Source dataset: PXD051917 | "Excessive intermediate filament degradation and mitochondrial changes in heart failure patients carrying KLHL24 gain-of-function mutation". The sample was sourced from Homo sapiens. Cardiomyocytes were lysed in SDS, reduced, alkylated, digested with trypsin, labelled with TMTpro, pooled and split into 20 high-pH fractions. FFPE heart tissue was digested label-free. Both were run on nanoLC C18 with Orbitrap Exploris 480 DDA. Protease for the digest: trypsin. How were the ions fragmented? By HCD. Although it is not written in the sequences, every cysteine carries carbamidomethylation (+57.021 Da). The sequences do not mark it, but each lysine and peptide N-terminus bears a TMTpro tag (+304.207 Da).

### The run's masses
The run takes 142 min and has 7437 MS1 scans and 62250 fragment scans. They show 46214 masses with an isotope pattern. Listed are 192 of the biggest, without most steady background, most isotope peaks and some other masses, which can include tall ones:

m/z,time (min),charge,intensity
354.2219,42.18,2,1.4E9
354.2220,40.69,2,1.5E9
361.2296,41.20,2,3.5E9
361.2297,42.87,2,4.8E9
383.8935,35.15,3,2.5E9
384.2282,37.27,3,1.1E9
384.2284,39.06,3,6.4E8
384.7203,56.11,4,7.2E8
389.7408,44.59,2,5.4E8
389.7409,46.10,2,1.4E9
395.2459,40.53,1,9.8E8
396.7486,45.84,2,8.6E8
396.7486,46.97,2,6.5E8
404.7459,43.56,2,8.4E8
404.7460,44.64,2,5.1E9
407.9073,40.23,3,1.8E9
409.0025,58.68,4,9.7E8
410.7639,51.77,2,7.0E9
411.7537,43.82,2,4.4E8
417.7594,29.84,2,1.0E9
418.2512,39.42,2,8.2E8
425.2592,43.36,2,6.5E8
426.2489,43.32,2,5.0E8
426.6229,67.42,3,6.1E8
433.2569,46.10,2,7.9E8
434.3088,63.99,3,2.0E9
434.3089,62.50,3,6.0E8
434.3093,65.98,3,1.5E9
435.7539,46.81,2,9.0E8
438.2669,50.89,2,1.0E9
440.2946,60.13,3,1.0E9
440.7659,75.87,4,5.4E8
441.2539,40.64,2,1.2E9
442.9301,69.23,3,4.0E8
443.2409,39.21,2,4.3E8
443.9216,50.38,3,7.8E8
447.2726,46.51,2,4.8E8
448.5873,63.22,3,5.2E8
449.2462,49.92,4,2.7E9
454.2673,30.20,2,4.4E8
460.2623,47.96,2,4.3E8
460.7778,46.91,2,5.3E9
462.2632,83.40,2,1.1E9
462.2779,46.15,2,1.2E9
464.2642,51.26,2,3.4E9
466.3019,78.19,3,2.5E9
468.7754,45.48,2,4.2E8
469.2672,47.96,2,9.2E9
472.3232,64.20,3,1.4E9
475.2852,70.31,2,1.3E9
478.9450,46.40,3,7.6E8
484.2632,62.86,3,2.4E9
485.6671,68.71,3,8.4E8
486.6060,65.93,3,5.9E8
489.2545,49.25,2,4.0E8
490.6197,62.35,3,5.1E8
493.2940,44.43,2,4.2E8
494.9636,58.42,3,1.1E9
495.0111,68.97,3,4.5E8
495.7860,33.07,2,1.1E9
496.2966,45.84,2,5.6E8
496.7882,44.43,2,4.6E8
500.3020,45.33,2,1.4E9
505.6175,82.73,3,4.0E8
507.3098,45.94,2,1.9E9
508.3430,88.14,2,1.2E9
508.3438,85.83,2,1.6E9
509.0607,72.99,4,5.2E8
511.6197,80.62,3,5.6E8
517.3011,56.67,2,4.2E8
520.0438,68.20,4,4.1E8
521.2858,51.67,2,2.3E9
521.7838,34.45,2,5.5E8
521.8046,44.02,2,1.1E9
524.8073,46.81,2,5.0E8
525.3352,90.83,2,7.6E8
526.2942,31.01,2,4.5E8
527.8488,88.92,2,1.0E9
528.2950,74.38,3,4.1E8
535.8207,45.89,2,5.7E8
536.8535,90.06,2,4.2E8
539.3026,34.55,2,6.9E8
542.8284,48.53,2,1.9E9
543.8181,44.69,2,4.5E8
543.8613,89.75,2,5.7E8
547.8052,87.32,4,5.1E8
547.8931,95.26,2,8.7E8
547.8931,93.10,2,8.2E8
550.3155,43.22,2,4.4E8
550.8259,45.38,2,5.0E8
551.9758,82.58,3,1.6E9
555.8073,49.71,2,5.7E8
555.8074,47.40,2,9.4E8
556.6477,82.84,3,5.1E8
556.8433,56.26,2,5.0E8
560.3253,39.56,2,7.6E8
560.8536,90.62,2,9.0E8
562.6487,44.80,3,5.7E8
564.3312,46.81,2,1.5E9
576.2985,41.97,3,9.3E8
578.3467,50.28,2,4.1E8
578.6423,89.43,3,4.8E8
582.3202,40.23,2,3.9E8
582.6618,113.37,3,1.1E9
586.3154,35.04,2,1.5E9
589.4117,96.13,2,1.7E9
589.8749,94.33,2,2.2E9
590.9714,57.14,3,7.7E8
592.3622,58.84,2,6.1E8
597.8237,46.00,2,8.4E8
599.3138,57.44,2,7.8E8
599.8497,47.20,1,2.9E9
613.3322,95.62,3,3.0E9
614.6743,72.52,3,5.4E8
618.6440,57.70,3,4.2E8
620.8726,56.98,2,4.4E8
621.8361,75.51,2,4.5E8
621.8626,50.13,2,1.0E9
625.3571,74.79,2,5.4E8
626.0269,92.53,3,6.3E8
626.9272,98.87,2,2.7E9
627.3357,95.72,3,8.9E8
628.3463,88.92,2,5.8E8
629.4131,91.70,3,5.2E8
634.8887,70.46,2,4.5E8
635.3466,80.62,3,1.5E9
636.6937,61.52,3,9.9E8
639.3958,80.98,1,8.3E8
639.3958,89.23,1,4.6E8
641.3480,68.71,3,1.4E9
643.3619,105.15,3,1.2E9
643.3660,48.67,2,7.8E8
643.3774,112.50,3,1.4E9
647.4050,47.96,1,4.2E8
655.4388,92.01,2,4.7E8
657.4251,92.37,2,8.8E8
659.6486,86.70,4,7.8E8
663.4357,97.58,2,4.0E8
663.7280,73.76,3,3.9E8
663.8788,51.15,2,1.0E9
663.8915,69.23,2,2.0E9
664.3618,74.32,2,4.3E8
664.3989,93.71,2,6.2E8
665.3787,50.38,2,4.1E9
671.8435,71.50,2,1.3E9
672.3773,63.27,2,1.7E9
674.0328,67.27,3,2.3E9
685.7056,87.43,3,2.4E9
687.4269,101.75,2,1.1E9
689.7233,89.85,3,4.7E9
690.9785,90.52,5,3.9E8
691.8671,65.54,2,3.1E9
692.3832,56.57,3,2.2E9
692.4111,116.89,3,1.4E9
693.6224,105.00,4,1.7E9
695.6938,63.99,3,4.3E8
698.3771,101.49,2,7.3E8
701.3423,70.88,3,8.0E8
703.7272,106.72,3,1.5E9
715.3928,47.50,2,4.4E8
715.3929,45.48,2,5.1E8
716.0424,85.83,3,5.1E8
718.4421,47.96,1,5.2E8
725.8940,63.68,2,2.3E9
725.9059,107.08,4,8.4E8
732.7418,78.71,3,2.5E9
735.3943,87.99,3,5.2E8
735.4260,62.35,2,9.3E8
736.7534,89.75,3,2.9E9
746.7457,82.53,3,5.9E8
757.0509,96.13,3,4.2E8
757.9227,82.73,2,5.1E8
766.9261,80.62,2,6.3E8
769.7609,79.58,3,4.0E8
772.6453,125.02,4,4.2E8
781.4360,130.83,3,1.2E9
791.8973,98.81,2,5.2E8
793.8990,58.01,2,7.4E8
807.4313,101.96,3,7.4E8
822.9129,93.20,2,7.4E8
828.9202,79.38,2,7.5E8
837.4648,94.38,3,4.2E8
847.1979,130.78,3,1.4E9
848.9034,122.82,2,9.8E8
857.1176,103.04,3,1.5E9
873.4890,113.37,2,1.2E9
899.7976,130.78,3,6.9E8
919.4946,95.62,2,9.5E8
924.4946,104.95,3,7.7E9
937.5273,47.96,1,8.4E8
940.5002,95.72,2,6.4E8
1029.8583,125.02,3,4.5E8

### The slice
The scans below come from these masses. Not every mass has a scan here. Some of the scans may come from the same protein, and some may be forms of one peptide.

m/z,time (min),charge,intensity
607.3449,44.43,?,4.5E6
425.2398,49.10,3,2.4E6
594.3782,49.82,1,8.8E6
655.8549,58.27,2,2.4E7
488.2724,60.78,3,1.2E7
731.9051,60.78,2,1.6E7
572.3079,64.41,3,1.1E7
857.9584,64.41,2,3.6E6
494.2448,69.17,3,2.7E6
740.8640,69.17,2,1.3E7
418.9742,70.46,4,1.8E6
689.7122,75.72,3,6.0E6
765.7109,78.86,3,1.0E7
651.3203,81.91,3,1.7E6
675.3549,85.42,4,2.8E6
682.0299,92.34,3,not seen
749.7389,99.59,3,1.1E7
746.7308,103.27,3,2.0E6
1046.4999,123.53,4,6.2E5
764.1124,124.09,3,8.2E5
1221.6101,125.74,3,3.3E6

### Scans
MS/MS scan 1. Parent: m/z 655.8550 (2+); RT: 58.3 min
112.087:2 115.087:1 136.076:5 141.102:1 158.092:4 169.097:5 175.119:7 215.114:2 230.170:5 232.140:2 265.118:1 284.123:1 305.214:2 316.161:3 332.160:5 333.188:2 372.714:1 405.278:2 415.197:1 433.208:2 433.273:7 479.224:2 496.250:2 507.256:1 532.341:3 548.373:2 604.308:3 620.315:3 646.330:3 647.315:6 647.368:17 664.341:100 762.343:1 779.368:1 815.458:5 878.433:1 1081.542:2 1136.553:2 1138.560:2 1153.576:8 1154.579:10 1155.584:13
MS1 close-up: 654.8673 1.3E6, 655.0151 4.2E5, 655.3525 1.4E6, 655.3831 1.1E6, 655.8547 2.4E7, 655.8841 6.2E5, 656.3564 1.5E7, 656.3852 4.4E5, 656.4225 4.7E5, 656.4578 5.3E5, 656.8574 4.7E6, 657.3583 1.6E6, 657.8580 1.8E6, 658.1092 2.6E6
Best hit: QVDPAYTGR, probability 99%
Protein: Epidermal growth factor receptor substrate 15-like 1 (EPS15L1, Q9UBC2)
Fragment ions:
175.12 y1+
232.14 y2+
333.19 y3+
496.25 y4+
664.34 y6+
779.37 y7+
878.43 y8+
433.27 b1+
532.34 b2+
647.37 b3+
815.46 b5+
158.09 y1-NH3+
215.11 y2-NH3+
316.16 y3-NH3+
479.22 y4-NH3+
646.33 y6-H2O+
647.32 y6-NH3+
762.34 y7-NH3+
405.28 a1+
141.10 internal-PA-CO
169.10 internal-PA
265.12 internal-YT
284.12 internal-DPA
332.16 internal-PAY
433.21 internal-PAYT
112.09 imm. R-NH3
136.08 imm. Y
305.21 intact tag

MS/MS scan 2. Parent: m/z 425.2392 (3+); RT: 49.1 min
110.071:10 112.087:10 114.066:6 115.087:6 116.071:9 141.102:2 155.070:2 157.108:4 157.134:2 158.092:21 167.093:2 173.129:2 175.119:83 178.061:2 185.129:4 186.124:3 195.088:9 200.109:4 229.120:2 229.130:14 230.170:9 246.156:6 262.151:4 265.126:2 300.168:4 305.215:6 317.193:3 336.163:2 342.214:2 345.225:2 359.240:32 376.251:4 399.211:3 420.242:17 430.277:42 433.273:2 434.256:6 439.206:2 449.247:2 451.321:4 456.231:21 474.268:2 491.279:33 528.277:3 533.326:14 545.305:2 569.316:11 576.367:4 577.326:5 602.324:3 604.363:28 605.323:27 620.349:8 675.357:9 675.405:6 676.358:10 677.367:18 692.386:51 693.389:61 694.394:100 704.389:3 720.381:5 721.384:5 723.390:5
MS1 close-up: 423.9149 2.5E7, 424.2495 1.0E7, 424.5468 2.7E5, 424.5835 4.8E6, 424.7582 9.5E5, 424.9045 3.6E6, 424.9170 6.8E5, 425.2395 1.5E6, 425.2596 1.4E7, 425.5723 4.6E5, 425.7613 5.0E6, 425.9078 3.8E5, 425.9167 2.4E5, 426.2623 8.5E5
Best hit: EGNVLGHSR with an M+1 precursor, probability 99%
Protein: Sideroflexin-4 (SFXN4, Q6P4A7)
Fragment ions:
175.12 y1+
262.15 y2+
399.21 y3+
200.11 y3++
456.23 y4+
569.32 y5+
434.26 b1+
491.28 b2+
605.32 b3+
704.39 b4+
157.11 y1-H2O+
158.09 y1-NH3+
439.21 y4-NH3+
577.33 a3+
110.07 imm. H
112.09 imm. R-NH3
305.22 intact tag

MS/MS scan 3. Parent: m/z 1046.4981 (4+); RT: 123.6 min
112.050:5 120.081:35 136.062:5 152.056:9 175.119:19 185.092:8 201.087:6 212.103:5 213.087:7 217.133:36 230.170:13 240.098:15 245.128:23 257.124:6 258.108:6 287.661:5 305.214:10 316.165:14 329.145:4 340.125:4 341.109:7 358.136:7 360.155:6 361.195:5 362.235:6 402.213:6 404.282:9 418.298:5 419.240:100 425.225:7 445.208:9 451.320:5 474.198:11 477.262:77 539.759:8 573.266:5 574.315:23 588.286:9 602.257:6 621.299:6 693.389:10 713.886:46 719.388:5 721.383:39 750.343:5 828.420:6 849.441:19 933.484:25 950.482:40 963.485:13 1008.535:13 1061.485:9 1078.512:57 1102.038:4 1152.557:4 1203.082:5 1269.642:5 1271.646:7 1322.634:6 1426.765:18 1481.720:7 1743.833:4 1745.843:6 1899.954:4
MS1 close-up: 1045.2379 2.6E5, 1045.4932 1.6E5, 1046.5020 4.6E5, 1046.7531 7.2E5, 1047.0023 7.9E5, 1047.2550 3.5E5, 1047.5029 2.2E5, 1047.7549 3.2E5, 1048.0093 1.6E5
Best hit: GDPFQNDPFAEQQTTSTDPFGGDPFKESDPFR, probability 99%
Protein: Epidermal growth factor receptor substrate 15-like 1 (EPS15L1, Q9UBC2)
Fragment ions:
175.12 y1+
419.24 y3+
621.30 y5+
750.34 y6+
1426.77 y9+
713.89 y9++
828.42 y12++
1899.95 y14+
950.48 y14++
1102.04 y17++
1152.56 y18++
1203.08 y19++
362.24 b1+
477.26 b2+
574.32 b3+
721.38 b4+
849.44 b5+
963.49 b6+
1078.51 b7+
1322.63 b9+
402.21 y3-NH3+
1061.49 b7-NH3+
693.39 a4+
185.09 internal-DP-CO
201.09 internal-AE
213.09 internal-DP
217.13 internal-PF-CO
240.10 internal-EQ-H2O
245.13 internal-PF
257.12 internal-QQ
258.11 internal-EQ
316.17 internal-PFA
329.15 internal-AEQ
358.14 internal-QND
360.16 internal-DPF
445.21 internal-PFAE
474.20 internal-NDPF
573.27 internal-PFAEQ
602.26 internal-PFQND
1008.54 internal-PFKESD
120.08 imm. F
305.21 intact tag

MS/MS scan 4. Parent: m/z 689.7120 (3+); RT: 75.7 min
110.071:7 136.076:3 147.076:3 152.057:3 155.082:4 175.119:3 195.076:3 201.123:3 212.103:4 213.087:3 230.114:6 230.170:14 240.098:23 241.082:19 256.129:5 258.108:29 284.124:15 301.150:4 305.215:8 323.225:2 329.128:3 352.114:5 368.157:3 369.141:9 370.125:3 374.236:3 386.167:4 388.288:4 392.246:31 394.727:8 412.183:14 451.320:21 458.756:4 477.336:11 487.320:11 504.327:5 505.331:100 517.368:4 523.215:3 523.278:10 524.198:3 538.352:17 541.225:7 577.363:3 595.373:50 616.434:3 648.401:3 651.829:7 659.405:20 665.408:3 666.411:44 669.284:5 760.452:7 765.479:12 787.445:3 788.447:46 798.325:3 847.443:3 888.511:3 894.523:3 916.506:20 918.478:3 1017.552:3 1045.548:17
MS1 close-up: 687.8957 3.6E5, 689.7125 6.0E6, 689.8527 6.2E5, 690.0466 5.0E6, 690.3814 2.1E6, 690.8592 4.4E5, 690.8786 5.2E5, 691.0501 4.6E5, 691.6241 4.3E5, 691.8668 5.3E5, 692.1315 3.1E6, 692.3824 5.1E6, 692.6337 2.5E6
Best hit: SLPGEQEQEVAGSK, probability 99%
Protein: Neurogenic locus notch homolog protein 2 (NOTCH2, Q04721)
Fragment ions:
451.32 y1+
538.35 y2+
595.37 y3+
666.41 y4+
765.48 y5+
894.52 y6+
392.25 b1+
505.33 b2+
659.41 b4+
788.45 b5+
916.51 b6+
1045.55 b7+
577.36 y3-H2O+
648.40 y4-H2O+
374.24 y5-H2O++
487.32 b2-H2O+
477.34 a2+
760.45 a5+
888.51 a6+
1017.55 a7+
155.08 internal-PG
230.11 internal-EQ-CO
240.10 internal-EQ-H2O
258.11 internal-EQ
284.12 internal-PGE
368.16 internal-QEQ-H2O
386.17 internal-QEQ
412.18 internal-PGEQ
541.23 internal-PGEQE
669.28 internal-PGEQEQ
305.22 intact tag

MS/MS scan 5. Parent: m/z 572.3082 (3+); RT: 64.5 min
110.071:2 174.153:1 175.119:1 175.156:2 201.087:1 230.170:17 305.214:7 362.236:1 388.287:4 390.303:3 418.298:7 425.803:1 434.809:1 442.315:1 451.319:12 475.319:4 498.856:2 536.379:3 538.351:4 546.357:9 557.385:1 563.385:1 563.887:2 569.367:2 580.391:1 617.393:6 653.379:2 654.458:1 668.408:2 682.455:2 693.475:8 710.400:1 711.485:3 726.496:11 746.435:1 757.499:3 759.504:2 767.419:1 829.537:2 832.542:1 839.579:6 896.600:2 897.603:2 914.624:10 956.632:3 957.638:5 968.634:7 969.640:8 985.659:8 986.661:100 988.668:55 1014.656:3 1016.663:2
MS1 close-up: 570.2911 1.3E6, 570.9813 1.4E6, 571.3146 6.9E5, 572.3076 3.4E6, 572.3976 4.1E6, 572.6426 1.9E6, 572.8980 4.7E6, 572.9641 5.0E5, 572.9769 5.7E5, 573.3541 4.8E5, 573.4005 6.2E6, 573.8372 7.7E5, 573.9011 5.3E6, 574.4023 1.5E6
Best hit: GLAAEDSGGDSK, probability 90%
Protein: N-alpha-acetyltransferase 10 (NAA10, P41227)
Fragment ions:
451.32 y1+
538.35 y2+
653.38 y3+
710.40 y4+
767.42 y5+
362.24 b1+
475.32 b2+
546.36 b3+
617.39 b4+
746.44 b5+
305.21 intact tag

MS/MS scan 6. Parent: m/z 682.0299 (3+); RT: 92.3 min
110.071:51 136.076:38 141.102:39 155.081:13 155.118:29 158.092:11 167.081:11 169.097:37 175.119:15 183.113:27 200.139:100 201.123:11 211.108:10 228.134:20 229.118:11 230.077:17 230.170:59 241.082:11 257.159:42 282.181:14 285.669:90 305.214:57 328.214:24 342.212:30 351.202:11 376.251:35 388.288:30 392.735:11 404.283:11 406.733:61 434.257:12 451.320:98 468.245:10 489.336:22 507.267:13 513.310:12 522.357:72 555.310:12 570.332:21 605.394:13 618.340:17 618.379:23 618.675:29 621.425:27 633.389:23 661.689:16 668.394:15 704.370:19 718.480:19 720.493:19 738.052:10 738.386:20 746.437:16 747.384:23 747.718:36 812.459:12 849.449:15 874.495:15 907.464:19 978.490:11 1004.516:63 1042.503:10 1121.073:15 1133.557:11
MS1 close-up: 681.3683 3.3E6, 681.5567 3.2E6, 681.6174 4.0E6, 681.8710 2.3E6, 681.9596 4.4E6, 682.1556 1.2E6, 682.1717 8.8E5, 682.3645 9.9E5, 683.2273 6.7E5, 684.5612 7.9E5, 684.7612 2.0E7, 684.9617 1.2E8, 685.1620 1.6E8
Best hit: AHGLEVEPSALEQGFR, probability 99%
Protein: Haloacid dehalogenase-like hydrolase domain-containing protein 3 (HDHD3, Q9BSH5)
Fragment ions:
175.12 y1+
507.27 y4+
907.46 y8+
1004.52 y9+
1133.56 y10+
376.25 b1+
513.31 b2+
257.16 b2++
570.33 b3+
285.67 b3++
342.21 b4++
812.46 b5+
406.73 b5++
158.09 y1-NH3+
110.07 imm. H
305.21 intact tag

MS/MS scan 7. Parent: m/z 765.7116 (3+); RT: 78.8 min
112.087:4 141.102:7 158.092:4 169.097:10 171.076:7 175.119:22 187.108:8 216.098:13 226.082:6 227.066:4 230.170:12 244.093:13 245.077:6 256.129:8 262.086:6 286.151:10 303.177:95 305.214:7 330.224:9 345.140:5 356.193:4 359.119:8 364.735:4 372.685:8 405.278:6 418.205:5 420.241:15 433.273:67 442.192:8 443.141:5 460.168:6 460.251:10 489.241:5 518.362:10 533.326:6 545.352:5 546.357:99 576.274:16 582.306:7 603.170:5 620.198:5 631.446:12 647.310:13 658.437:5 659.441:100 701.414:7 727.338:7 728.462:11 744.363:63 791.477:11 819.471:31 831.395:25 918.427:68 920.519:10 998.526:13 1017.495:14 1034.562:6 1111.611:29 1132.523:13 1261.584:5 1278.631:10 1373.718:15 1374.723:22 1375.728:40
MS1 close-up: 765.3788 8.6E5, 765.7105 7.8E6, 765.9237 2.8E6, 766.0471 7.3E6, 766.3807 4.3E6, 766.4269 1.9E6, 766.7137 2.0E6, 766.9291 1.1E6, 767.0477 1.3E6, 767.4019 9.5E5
Best hit: QLLCTNEDVSSPASADQR, probability 99%
Protein: Sideroflexin-4 (SFXN4, Q6P4A7)
Fragment ions:
175.12 y1+
303.18 y2+
418.21 y3+
489.24 y4+
576.27 y5+
647.31 y6+
744.36 y7+
372.69 y7++
831.40 y8+
918.43 y9+
1017.50 y10+
1132.52 y11+
433.27 b1+
546.36 b2+
659.44 b3+
819.47 b4+
920.52 b5+
1034.56 b6+
1278.63 b8+
158.09 y1-NH3+
286.15 y2-NH3+
727.34 y7-NH3+
405.28 a1+
518.36 a2+
631.45 a3+
791.48 a4+
141.10 internal-PA-CO
169.10 internal-PA
187.11 internal-VS
216.10 internal-TN
226.08 internal-NE-H2O
227.07 internal-ED-H2O
244.09 internal-NE
245.08 internal-ED
256.13 internal-SPA
262.09 internal-CT
345.14 internal-TNE
359.12 internal-NED
442.19 internal-PASAD
460.17 internal-TNED
112.09 imm. R-NH3
305.21 intact tag
Probably co-isolated: DLPAIQESPTR, 2+, precursor 765.92. Ions: y4+ 460.25, b2+ 533.33, b4+ 701.41, y9+ 998.53, y10+ 1111.61

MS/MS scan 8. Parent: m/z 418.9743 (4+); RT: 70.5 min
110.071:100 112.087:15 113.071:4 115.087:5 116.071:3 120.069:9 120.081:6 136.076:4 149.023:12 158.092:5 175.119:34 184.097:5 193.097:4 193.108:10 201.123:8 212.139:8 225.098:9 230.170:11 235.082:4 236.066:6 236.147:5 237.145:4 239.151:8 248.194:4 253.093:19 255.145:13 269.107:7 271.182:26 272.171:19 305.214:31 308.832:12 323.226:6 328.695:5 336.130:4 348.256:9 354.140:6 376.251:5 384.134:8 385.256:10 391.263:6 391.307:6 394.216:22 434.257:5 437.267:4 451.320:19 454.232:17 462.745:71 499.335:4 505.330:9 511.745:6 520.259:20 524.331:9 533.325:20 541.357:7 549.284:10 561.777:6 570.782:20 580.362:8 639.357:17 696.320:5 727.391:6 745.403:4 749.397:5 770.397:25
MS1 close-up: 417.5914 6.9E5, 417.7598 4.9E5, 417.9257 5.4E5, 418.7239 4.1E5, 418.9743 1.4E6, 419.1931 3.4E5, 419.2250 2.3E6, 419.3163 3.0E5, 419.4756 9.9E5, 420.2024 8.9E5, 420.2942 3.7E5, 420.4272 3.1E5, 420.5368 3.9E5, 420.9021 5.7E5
Best hit: DITDHMDRLPR, probability 99%
Protein: Neurogenic locus notch homolog protein 2 (NOTCH2, Q04721) (or a close relative)
Fragment ions:
175.12 y1+
272.17 y2+
385.26 y3+
541.36 y4+
271.18 y4++
328.70 y5++
394.22 y6++
462.75 y7++
308.83 y7+++
520.26 y8++
570.78 y9++
533.33 b2+
749.40 b4+
158.09 y1-NH3+
255.15 y2-NH3+
524.33 y4-NH3+
639.36 y5-NH3+
770.40 y6-NH3+
454.23 y7-NH3++
511.75 y8-NH3++
561.78 y9-H2O++
505.33 a2+
225.10 internal-DH-CO
253.09 internal-DH
269.11 internal-HM
336.13 internal-TDH-H2O
354.14 internal-TDH
384.13 internal-DHM
110.07 imm. H
112.09 imm. R-NH3
305.21 intact tag

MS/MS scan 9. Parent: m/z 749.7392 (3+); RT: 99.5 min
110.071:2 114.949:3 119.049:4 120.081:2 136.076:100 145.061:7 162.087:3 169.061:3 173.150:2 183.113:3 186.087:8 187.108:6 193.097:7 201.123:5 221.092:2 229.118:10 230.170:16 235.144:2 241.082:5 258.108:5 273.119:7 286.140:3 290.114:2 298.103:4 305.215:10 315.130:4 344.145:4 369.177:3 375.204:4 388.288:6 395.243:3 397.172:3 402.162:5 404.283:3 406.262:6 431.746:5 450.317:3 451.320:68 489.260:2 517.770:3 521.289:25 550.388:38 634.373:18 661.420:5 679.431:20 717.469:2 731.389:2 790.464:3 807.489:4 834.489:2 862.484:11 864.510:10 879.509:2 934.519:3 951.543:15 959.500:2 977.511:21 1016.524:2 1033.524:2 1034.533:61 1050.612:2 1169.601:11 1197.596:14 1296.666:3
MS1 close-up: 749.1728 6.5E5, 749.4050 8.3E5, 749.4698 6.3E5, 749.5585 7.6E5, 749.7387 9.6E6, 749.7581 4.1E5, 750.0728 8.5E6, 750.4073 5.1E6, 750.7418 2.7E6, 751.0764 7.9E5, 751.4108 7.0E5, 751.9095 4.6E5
Best hit: TDLDLDGYVSGQEVK, probability 99%
Protein: Epidermal growth factor receptor substrate 15-like 1 (EPS15L1, Q9UBC2)
Fragment ions:
451.32 y1+
550.39 y2+
679.43 y3+
807.49 y4+
864.51 y5+
951.54 y6+
1050.61 y7+
406.26 b1+
521.29 b2+
634.37 b3+
862.48 b5+
977.51 b6+
1034.53 b7+
1197.60 b8+
1296.67 b9+
661.42 y3-H2O+
790.46 y4-NH3+
395.24 y4-H2O++
934.52 y6-NH3+
731.39 b4-H2O+
959.50 b6-H2O+
1016.52 b7-H2O+
834.49 a5+
1169.60 a8+
145.06 internal-SG
186.09 internal-GQ
187.11 internal-VS
193.10 internal-GY-CO
201.12 internal-DL-CO
221.09 internal-GY
229.12 internal-DL
258.11 internal-QE
273.12 internal-SGQ
286.14 internal-LDG
315.13 internal-GQE
344.15 internal-DLD
402.16 internal-SGQE
136.08 imm. Y
305.22 intact tag

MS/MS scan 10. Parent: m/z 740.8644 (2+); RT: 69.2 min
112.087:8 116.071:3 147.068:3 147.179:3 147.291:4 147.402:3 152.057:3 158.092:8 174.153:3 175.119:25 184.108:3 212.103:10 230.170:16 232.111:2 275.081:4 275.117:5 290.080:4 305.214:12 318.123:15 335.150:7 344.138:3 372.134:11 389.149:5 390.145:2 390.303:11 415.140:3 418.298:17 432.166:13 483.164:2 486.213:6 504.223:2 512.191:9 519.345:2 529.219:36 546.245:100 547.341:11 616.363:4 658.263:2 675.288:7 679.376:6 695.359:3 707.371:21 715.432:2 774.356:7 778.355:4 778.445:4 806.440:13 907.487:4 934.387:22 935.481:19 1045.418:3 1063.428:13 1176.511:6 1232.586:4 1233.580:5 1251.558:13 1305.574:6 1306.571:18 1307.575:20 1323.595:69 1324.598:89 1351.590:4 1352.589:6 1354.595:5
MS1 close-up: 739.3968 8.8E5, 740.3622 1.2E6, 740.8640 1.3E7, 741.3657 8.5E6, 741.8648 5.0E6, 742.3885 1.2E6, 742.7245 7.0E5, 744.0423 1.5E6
Best hit: LECVEPNCR, probability 99%
Protein: Large ribosomal subunit protein eL42 (RPL36A, P83881) (or a close relative)
Fragment ions:
175.12 y1+
335.15 y2+
546.25 y4+
675.29 y5+
774.36 y6+
934.39 y7+
1063.43 y8+
418.30 b1+
547.34 b2+
707.37 b3+
806.44 b4+
935.48 b5+
158.09 y1-NH3+
318.12 y2-NH3+
432.17 y3-NH3+
529.22 y4-NH3+
658.26 y5-NH3+
1045.42 y8-H2O+
390.30 a1+
519.35 a2+
679.38 a3+
778.45 a4+
907.49 a5+
184.11 internal-PN-CO
212.10 internal-PN
275.08 internal-NC
290.08 internal-EC
372.13 internal-PNC
389.15 internal-ECV
112.09 imm. R-NH3
305.21 intact tag

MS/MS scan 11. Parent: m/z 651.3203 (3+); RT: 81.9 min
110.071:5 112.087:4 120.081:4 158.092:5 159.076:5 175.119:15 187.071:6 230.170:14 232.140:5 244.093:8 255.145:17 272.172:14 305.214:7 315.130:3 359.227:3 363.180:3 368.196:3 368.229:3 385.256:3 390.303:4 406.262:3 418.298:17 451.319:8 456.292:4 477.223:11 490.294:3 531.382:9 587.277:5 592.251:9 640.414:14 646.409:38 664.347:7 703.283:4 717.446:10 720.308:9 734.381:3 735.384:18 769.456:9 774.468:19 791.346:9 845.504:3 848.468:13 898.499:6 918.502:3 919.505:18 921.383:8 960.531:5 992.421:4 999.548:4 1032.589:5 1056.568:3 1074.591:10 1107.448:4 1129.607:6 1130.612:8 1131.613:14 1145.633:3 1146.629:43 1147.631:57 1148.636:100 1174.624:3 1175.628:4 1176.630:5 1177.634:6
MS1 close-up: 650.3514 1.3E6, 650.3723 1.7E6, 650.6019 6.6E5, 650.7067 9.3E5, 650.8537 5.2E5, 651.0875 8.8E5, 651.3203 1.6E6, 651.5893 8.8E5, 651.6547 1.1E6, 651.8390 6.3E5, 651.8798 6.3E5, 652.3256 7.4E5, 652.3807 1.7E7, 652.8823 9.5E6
Best hit: LLDAGADANAQDNM(ox)GR, probability 99%
Protein: Neurogenic locus notch homolog protein 2 (NOTCH2, Q04721)
Fragment ions:
175.12 y1+
232.14 y2+
921.38 y8+
992.42 y9+
1107.45 y10+
418.30 b1+
531.38 b2+
646.41 b3+
717.45 b4+
774.47 b5+
845.50 b6+
960.53 b7+
158.09 y1-NH3+
390.30 a1+
244.09 internal-DAG
315.13 internal-AQD
112.09 imm. R-NH3
305.21 intact tag

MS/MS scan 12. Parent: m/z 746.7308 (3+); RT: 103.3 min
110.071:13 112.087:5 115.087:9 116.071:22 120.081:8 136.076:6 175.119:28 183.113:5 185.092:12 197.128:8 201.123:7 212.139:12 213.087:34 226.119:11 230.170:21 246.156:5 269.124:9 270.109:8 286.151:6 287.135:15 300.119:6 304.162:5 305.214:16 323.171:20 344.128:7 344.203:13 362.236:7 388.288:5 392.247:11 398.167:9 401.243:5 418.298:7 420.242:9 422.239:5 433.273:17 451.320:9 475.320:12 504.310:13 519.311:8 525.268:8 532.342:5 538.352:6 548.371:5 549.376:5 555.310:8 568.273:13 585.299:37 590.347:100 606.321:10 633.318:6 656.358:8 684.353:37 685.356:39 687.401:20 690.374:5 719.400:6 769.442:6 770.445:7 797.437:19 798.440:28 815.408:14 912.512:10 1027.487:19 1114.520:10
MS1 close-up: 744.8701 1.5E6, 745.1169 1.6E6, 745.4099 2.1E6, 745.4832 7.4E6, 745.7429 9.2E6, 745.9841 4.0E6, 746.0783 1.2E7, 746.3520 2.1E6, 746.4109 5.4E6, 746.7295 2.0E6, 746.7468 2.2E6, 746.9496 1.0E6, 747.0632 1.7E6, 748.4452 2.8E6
Best hit: GIDPPQVLSPDMVPPSER, probability 99%
Protein: Epidermal growth factor receptor substrate 15-like 1 (EPS15L1, Q9UBC2)
Fragment ions:
175.12 y1+
304.16 y2+
585.30 y5+
815.41 y7+
1027.49 y9+
1114.52 y10+
362.24 b1+
475.32 b2+
590.35 b3+
687.40 b4+
912.51 b6+
286.15 y2-H2O+
287.14 y2-NH3+
568.27 y5-NH3+
300.12 internal-SPD
323.17 internal-PPQ
344.13 internal-PDM
422.24 internal-PPQV
112.09 imm. R-NH3
305.21 intact tag

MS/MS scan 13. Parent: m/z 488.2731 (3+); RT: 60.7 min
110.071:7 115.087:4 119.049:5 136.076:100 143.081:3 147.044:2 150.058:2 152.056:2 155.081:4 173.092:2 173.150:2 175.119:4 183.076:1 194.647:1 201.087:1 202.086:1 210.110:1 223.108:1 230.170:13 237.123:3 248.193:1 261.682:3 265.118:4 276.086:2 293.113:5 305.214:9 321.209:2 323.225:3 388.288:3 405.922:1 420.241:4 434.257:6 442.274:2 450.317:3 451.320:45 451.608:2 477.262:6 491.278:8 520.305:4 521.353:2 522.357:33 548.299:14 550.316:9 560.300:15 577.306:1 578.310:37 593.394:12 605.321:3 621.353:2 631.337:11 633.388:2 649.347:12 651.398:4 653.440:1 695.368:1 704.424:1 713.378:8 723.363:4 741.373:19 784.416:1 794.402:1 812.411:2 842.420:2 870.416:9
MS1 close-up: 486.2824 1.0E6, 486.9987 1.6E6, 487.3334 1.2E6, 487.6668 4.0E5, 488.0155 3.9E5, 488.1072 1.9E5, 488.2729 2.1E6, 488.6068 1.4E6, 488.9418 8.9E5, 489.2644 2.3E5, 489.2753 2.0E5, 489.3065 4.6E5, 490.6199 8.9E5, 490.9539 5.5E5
Best hit: EGSYEAAK, probability 99%
Protein: Neurogenic locus notch homolog protein 2 (NOTCH2, Q04721) (or a close relative)
Fragment ions:
451.32 y1+
522.36 y2+
261.68 y2++
593.39 y3+
434.26 b1+
491.28 b2+
578.31 b3+
741.37 b4+
870.42 b5+
704.42 y4-H2O+
560.30 b3-H2O+
723.36 b4-H2O+
550.32 a3+
713.38 a4+
842.42 a5+
115.09 internal-AA-CO
143.08 internal-AA
173.09 internal-EA-CO
183.08 internal-EA-H2O
201.09 internal-EA
265.12 internal-YE-CO
293.11 internal-YE
136.08 imm. Y
305.21 intact tag

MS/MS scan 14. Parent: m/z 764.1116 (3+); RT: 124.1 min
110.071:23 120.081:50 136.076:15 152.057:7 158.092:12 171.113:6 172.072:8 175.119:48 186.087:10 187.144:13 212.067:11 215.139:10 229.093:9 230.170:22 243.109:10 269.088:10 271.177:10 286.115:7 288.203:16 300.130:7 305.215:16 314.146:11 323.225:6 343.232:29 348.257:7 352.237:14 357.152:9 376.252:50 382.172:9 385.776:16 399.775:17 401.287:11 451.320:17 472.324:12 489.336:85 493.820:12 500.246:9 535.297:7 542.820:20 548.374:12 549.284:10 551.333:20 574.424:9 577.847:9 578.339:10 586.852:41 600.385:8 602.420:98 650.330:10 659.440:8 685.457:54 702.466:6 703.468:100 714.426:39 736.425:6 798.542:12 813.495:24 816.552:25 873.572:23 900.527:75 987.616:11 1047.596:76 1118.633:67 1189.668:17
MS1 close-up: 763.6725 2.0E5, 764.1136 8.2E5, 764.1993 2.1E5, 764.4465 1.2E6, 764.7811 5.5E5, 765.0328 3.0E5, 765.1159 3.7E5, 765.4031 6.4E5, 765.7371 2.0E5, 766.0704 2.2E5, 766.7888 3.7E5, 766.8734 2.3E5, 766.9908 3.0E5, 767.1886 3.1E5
Best hit: ALITLGNNAAFSVNQAIIR, probability 99%
Protein: Armadillo repeat-containing protein 10 (ARMC10, Q8N2F6)
Fragment ions:
175.12 y1+
288.20 y2+
401.29 y3+
472.32 y4+
600.39 y5+
714.43 y6+
813.50 y7+
900.53 y8+
1047.60 y9+
1118.63 y10+
1189.67 y11+
376.25 b1+
489.34 b2+
602.42 b3+
703.47 b4+
816.55 b5+
873.57 b6+
987.62 b7+
158.09 y1-NH3+
271.18 y2-NH3+
685.46 b4-H2O+
798.54 b5-H2O+
348.26 a1+
574.42 a3+
171.11 internal-LG
172.07 internal-GN
186.09 internal-NA
187.14 internal-IT-CO
215.14 internal-IT
229.09 internal-NN
243.11 internal-NQ
286.12 internal-GNN
300.13 internal-NNA
314.15 internal-NQA
357.15 internal-GNNA
120.08 imm. F
305.22 intact tag

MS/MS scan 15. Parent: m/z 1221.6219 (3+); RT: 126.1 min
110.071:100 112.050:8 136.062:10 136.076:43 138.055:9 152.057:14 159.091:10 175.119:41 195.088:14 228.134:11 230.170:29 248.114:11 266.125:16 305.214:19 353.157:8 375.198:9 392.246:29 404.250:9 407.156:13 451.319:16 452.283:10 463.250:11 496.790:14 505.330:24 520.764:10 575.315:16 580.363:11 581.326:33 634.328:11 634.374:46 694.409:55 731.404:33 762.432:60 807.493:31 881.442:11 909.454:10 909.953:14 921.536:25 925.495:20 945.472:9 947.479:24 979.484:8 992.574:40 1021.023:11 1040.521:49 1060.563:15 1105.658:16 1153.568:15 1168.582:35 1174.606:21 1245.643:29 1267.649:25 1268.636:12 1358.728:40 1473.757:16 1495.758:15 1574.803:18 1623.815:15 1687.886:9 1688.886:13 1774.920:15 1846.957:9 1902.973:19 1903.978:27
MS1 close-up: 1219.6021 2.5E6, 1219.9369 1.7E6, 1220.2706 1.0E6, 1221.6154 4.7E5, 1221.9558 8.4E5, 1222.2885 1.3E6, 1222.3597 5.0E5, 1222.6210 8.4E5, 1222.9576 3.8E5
Best hit: SLEQYDQVLDGAHGASLTDLANLSEGVSLAER, probability 99%
Protein: Epidermal growth factor receptor substrate 15-like 1 (EPS15L1, Q9UBC2)
Fragment ions:
175.12 y1+
375.20 y3+
575.32 y5+
731.40 y7+
947.48 y9+
1060.56 y10+
1174.61 y11+
1245.64 y12+
1358.73 y13+
1473.76 y14+
1574.80 y15+
1687.89 y16+
1774.92 y17+
1902.97 y19+
392.25 b1+
505.33 b2+
634.37 b3+
762.43 b4+
925.50 b5+
1040.52 b6+
1168.58 b7+
1267.65 b8+
1495.76 b10+
1623.82 b12+
909.45 b14++
979.48 b16-H2O++
195.09 internal-HG
228.13 internal-QV
266.13 internal-GAH
353.16 internal-HGAS
407.16 internal-QYD
110.07 imm. H
136.08 imm. Y
305.21 intact tag
909.95 b14++ isotope
1688.89 y16+ isotope
1903.98 y19+ isotope

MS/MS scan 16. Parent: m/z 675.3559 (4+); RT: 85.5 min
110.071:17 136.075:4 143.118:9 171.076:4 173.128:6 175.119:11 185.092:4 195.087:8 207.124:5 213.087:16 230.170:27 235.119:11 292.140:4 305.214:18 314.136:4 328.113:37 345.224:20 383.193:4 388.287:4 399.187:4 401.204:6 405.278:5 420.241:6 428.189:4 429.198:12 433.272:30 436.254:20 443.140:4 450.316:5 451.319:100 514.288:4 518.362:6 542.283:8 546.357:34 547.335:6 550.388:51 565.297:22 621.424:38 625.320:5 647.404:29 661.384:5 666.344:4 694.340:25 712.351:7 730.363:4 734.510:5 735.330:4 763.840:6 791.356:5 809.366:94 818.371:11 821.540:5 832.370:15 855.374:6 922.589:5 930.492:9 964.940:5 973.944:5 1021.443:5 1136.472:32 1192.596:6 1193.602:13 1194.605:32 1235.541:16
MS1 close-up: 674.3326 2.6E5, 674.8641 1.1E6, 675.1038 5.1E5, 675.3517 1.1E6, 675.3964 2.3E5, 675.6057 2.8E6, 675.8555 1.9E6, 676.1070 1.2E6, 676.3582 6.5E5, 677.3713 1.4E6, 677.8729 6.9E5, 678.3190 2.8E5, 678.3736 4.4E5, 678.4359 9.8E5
Best hit: MEEDPDDVPHGHITSLAVK, probability 99%
Protein: N-alpha-acetyltransferase 10 (NAA10, P41227)
Fragment ions:
451.32 y1+
550.39 y2+
621.42 y3+
734.51 y4+
821.54 y5+
922.59 y6+
436.25 b1+
565.30 b2+
694.34 b3+
809.37 b4+
1021.44 b6+
1136.47 b7+
1235.54 b8+
735.33 b10++
763.84 b11++
832.37 b12++
791.36 b4-H2O+
973.94 b15-H2O++
666.34 a3+
185.09 internal-DP-CO
195.09 internal-HG
207.12 internal-PH-CO
213.09 internal-DP
235.12 internal-PH
292.14 internal-PHG
328.11 internal-DPD
429.20 internal-PHGH
443.14 internal-DPDD
542.28 internal-PHGHI
110.07 imm. H
305.21 intact tag

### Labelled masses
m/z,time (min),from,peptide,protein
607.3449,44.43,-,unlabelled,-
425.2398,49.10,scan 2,EGNVLGHSR with an M+1 precursor,SFXN4
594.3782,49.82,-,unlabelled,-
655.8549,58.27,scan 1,QVDPAYTGR,EPS15L1
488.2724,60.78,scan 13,EGSYEAAK,NOTCH2 (or a close relative)
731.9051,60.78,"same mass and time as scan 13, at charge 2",EGSYEAAK,NOTCH2 (or a close relative)
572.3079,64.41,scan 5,GLAAEDSGGDSK,NAA10
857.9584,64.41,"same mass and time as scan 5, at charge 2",GLAAEDSGGDSK,NAA10
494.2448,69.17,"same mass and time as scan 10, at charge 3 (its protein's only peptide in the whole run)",LECVEPNCR,RPL36A (or a close relative) (rests on one peptide)
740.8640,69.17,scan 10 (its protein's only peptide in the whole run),LECVEPNCR,RPL36A (or a close relative) (rests on one peptide)
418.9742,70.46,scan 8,DITDHMDRLPR,NOTCH2 (or a close relative)
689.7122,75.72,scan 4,SLPGEQEQEVAGSK,NOTCH2
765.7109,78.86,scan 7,QLLCTNEDVSSPASADQR,SFXN4
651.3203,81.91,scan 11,LLDAGADANAQDNM(ox)GR,NOTCH2
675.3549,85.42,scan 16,MEEDPDDVPHGHITSLAVK,NAA10
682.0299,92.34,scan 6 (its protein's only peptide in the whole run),AHGLEVEPSALEQGFR,HDHD3 (rests on one peptide)
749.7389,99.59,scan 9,TDLDLDGYVSGQEVK,EPS15L1
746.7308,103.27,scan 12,GIDPPQVLSPDMVPPSER,EPS15L1
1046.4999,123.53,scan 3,GDPFQNDPFAEQQTTSTDPFGGDPFKESDPFR,EPS15L1
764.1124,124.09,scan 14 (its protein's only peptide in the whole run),ALITLGNNAAFSVNQAIIR,ARMC10 (rests on one peptide)
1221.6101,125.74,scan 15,SLEQYDQVLDGAHGASLTDLANLSEGVSLAER,EPS15L1

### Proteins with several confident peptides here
- Scans 1, 3, 9, 12 and 15: 5 peptides of Epidermal growth factor receptor substrate 15-like 1 (EPS15L1, Q9UBC2). These scans cover residues 25-33, 286-300, 347-364, 560-591 and 639-670 of its 864 residues.
- Scans 2 and 7: 2 peptides of Sideroflexin-4 (SFXN4, Q6P4A7). These scans cover residues 67-84 and 231-239 of its 337 residues.
- Scans 4, 8, 11 and 13: 4 peptides of Neurogenic locus notch homolog protein 2 (NOTCH2, Q04721). These scans cover residues 1609-1622, 1896-1911, 2020-2027 and 2037-2047 of its 2471 residues. 2 of the peptides could also come from a close relative.
- Scans 5 and 16: 2 peptides of N-alpha-acetyltransferase 10 (NAA10, P41227). These scans cover residues 60-78 and 199-210 of its 235 residues.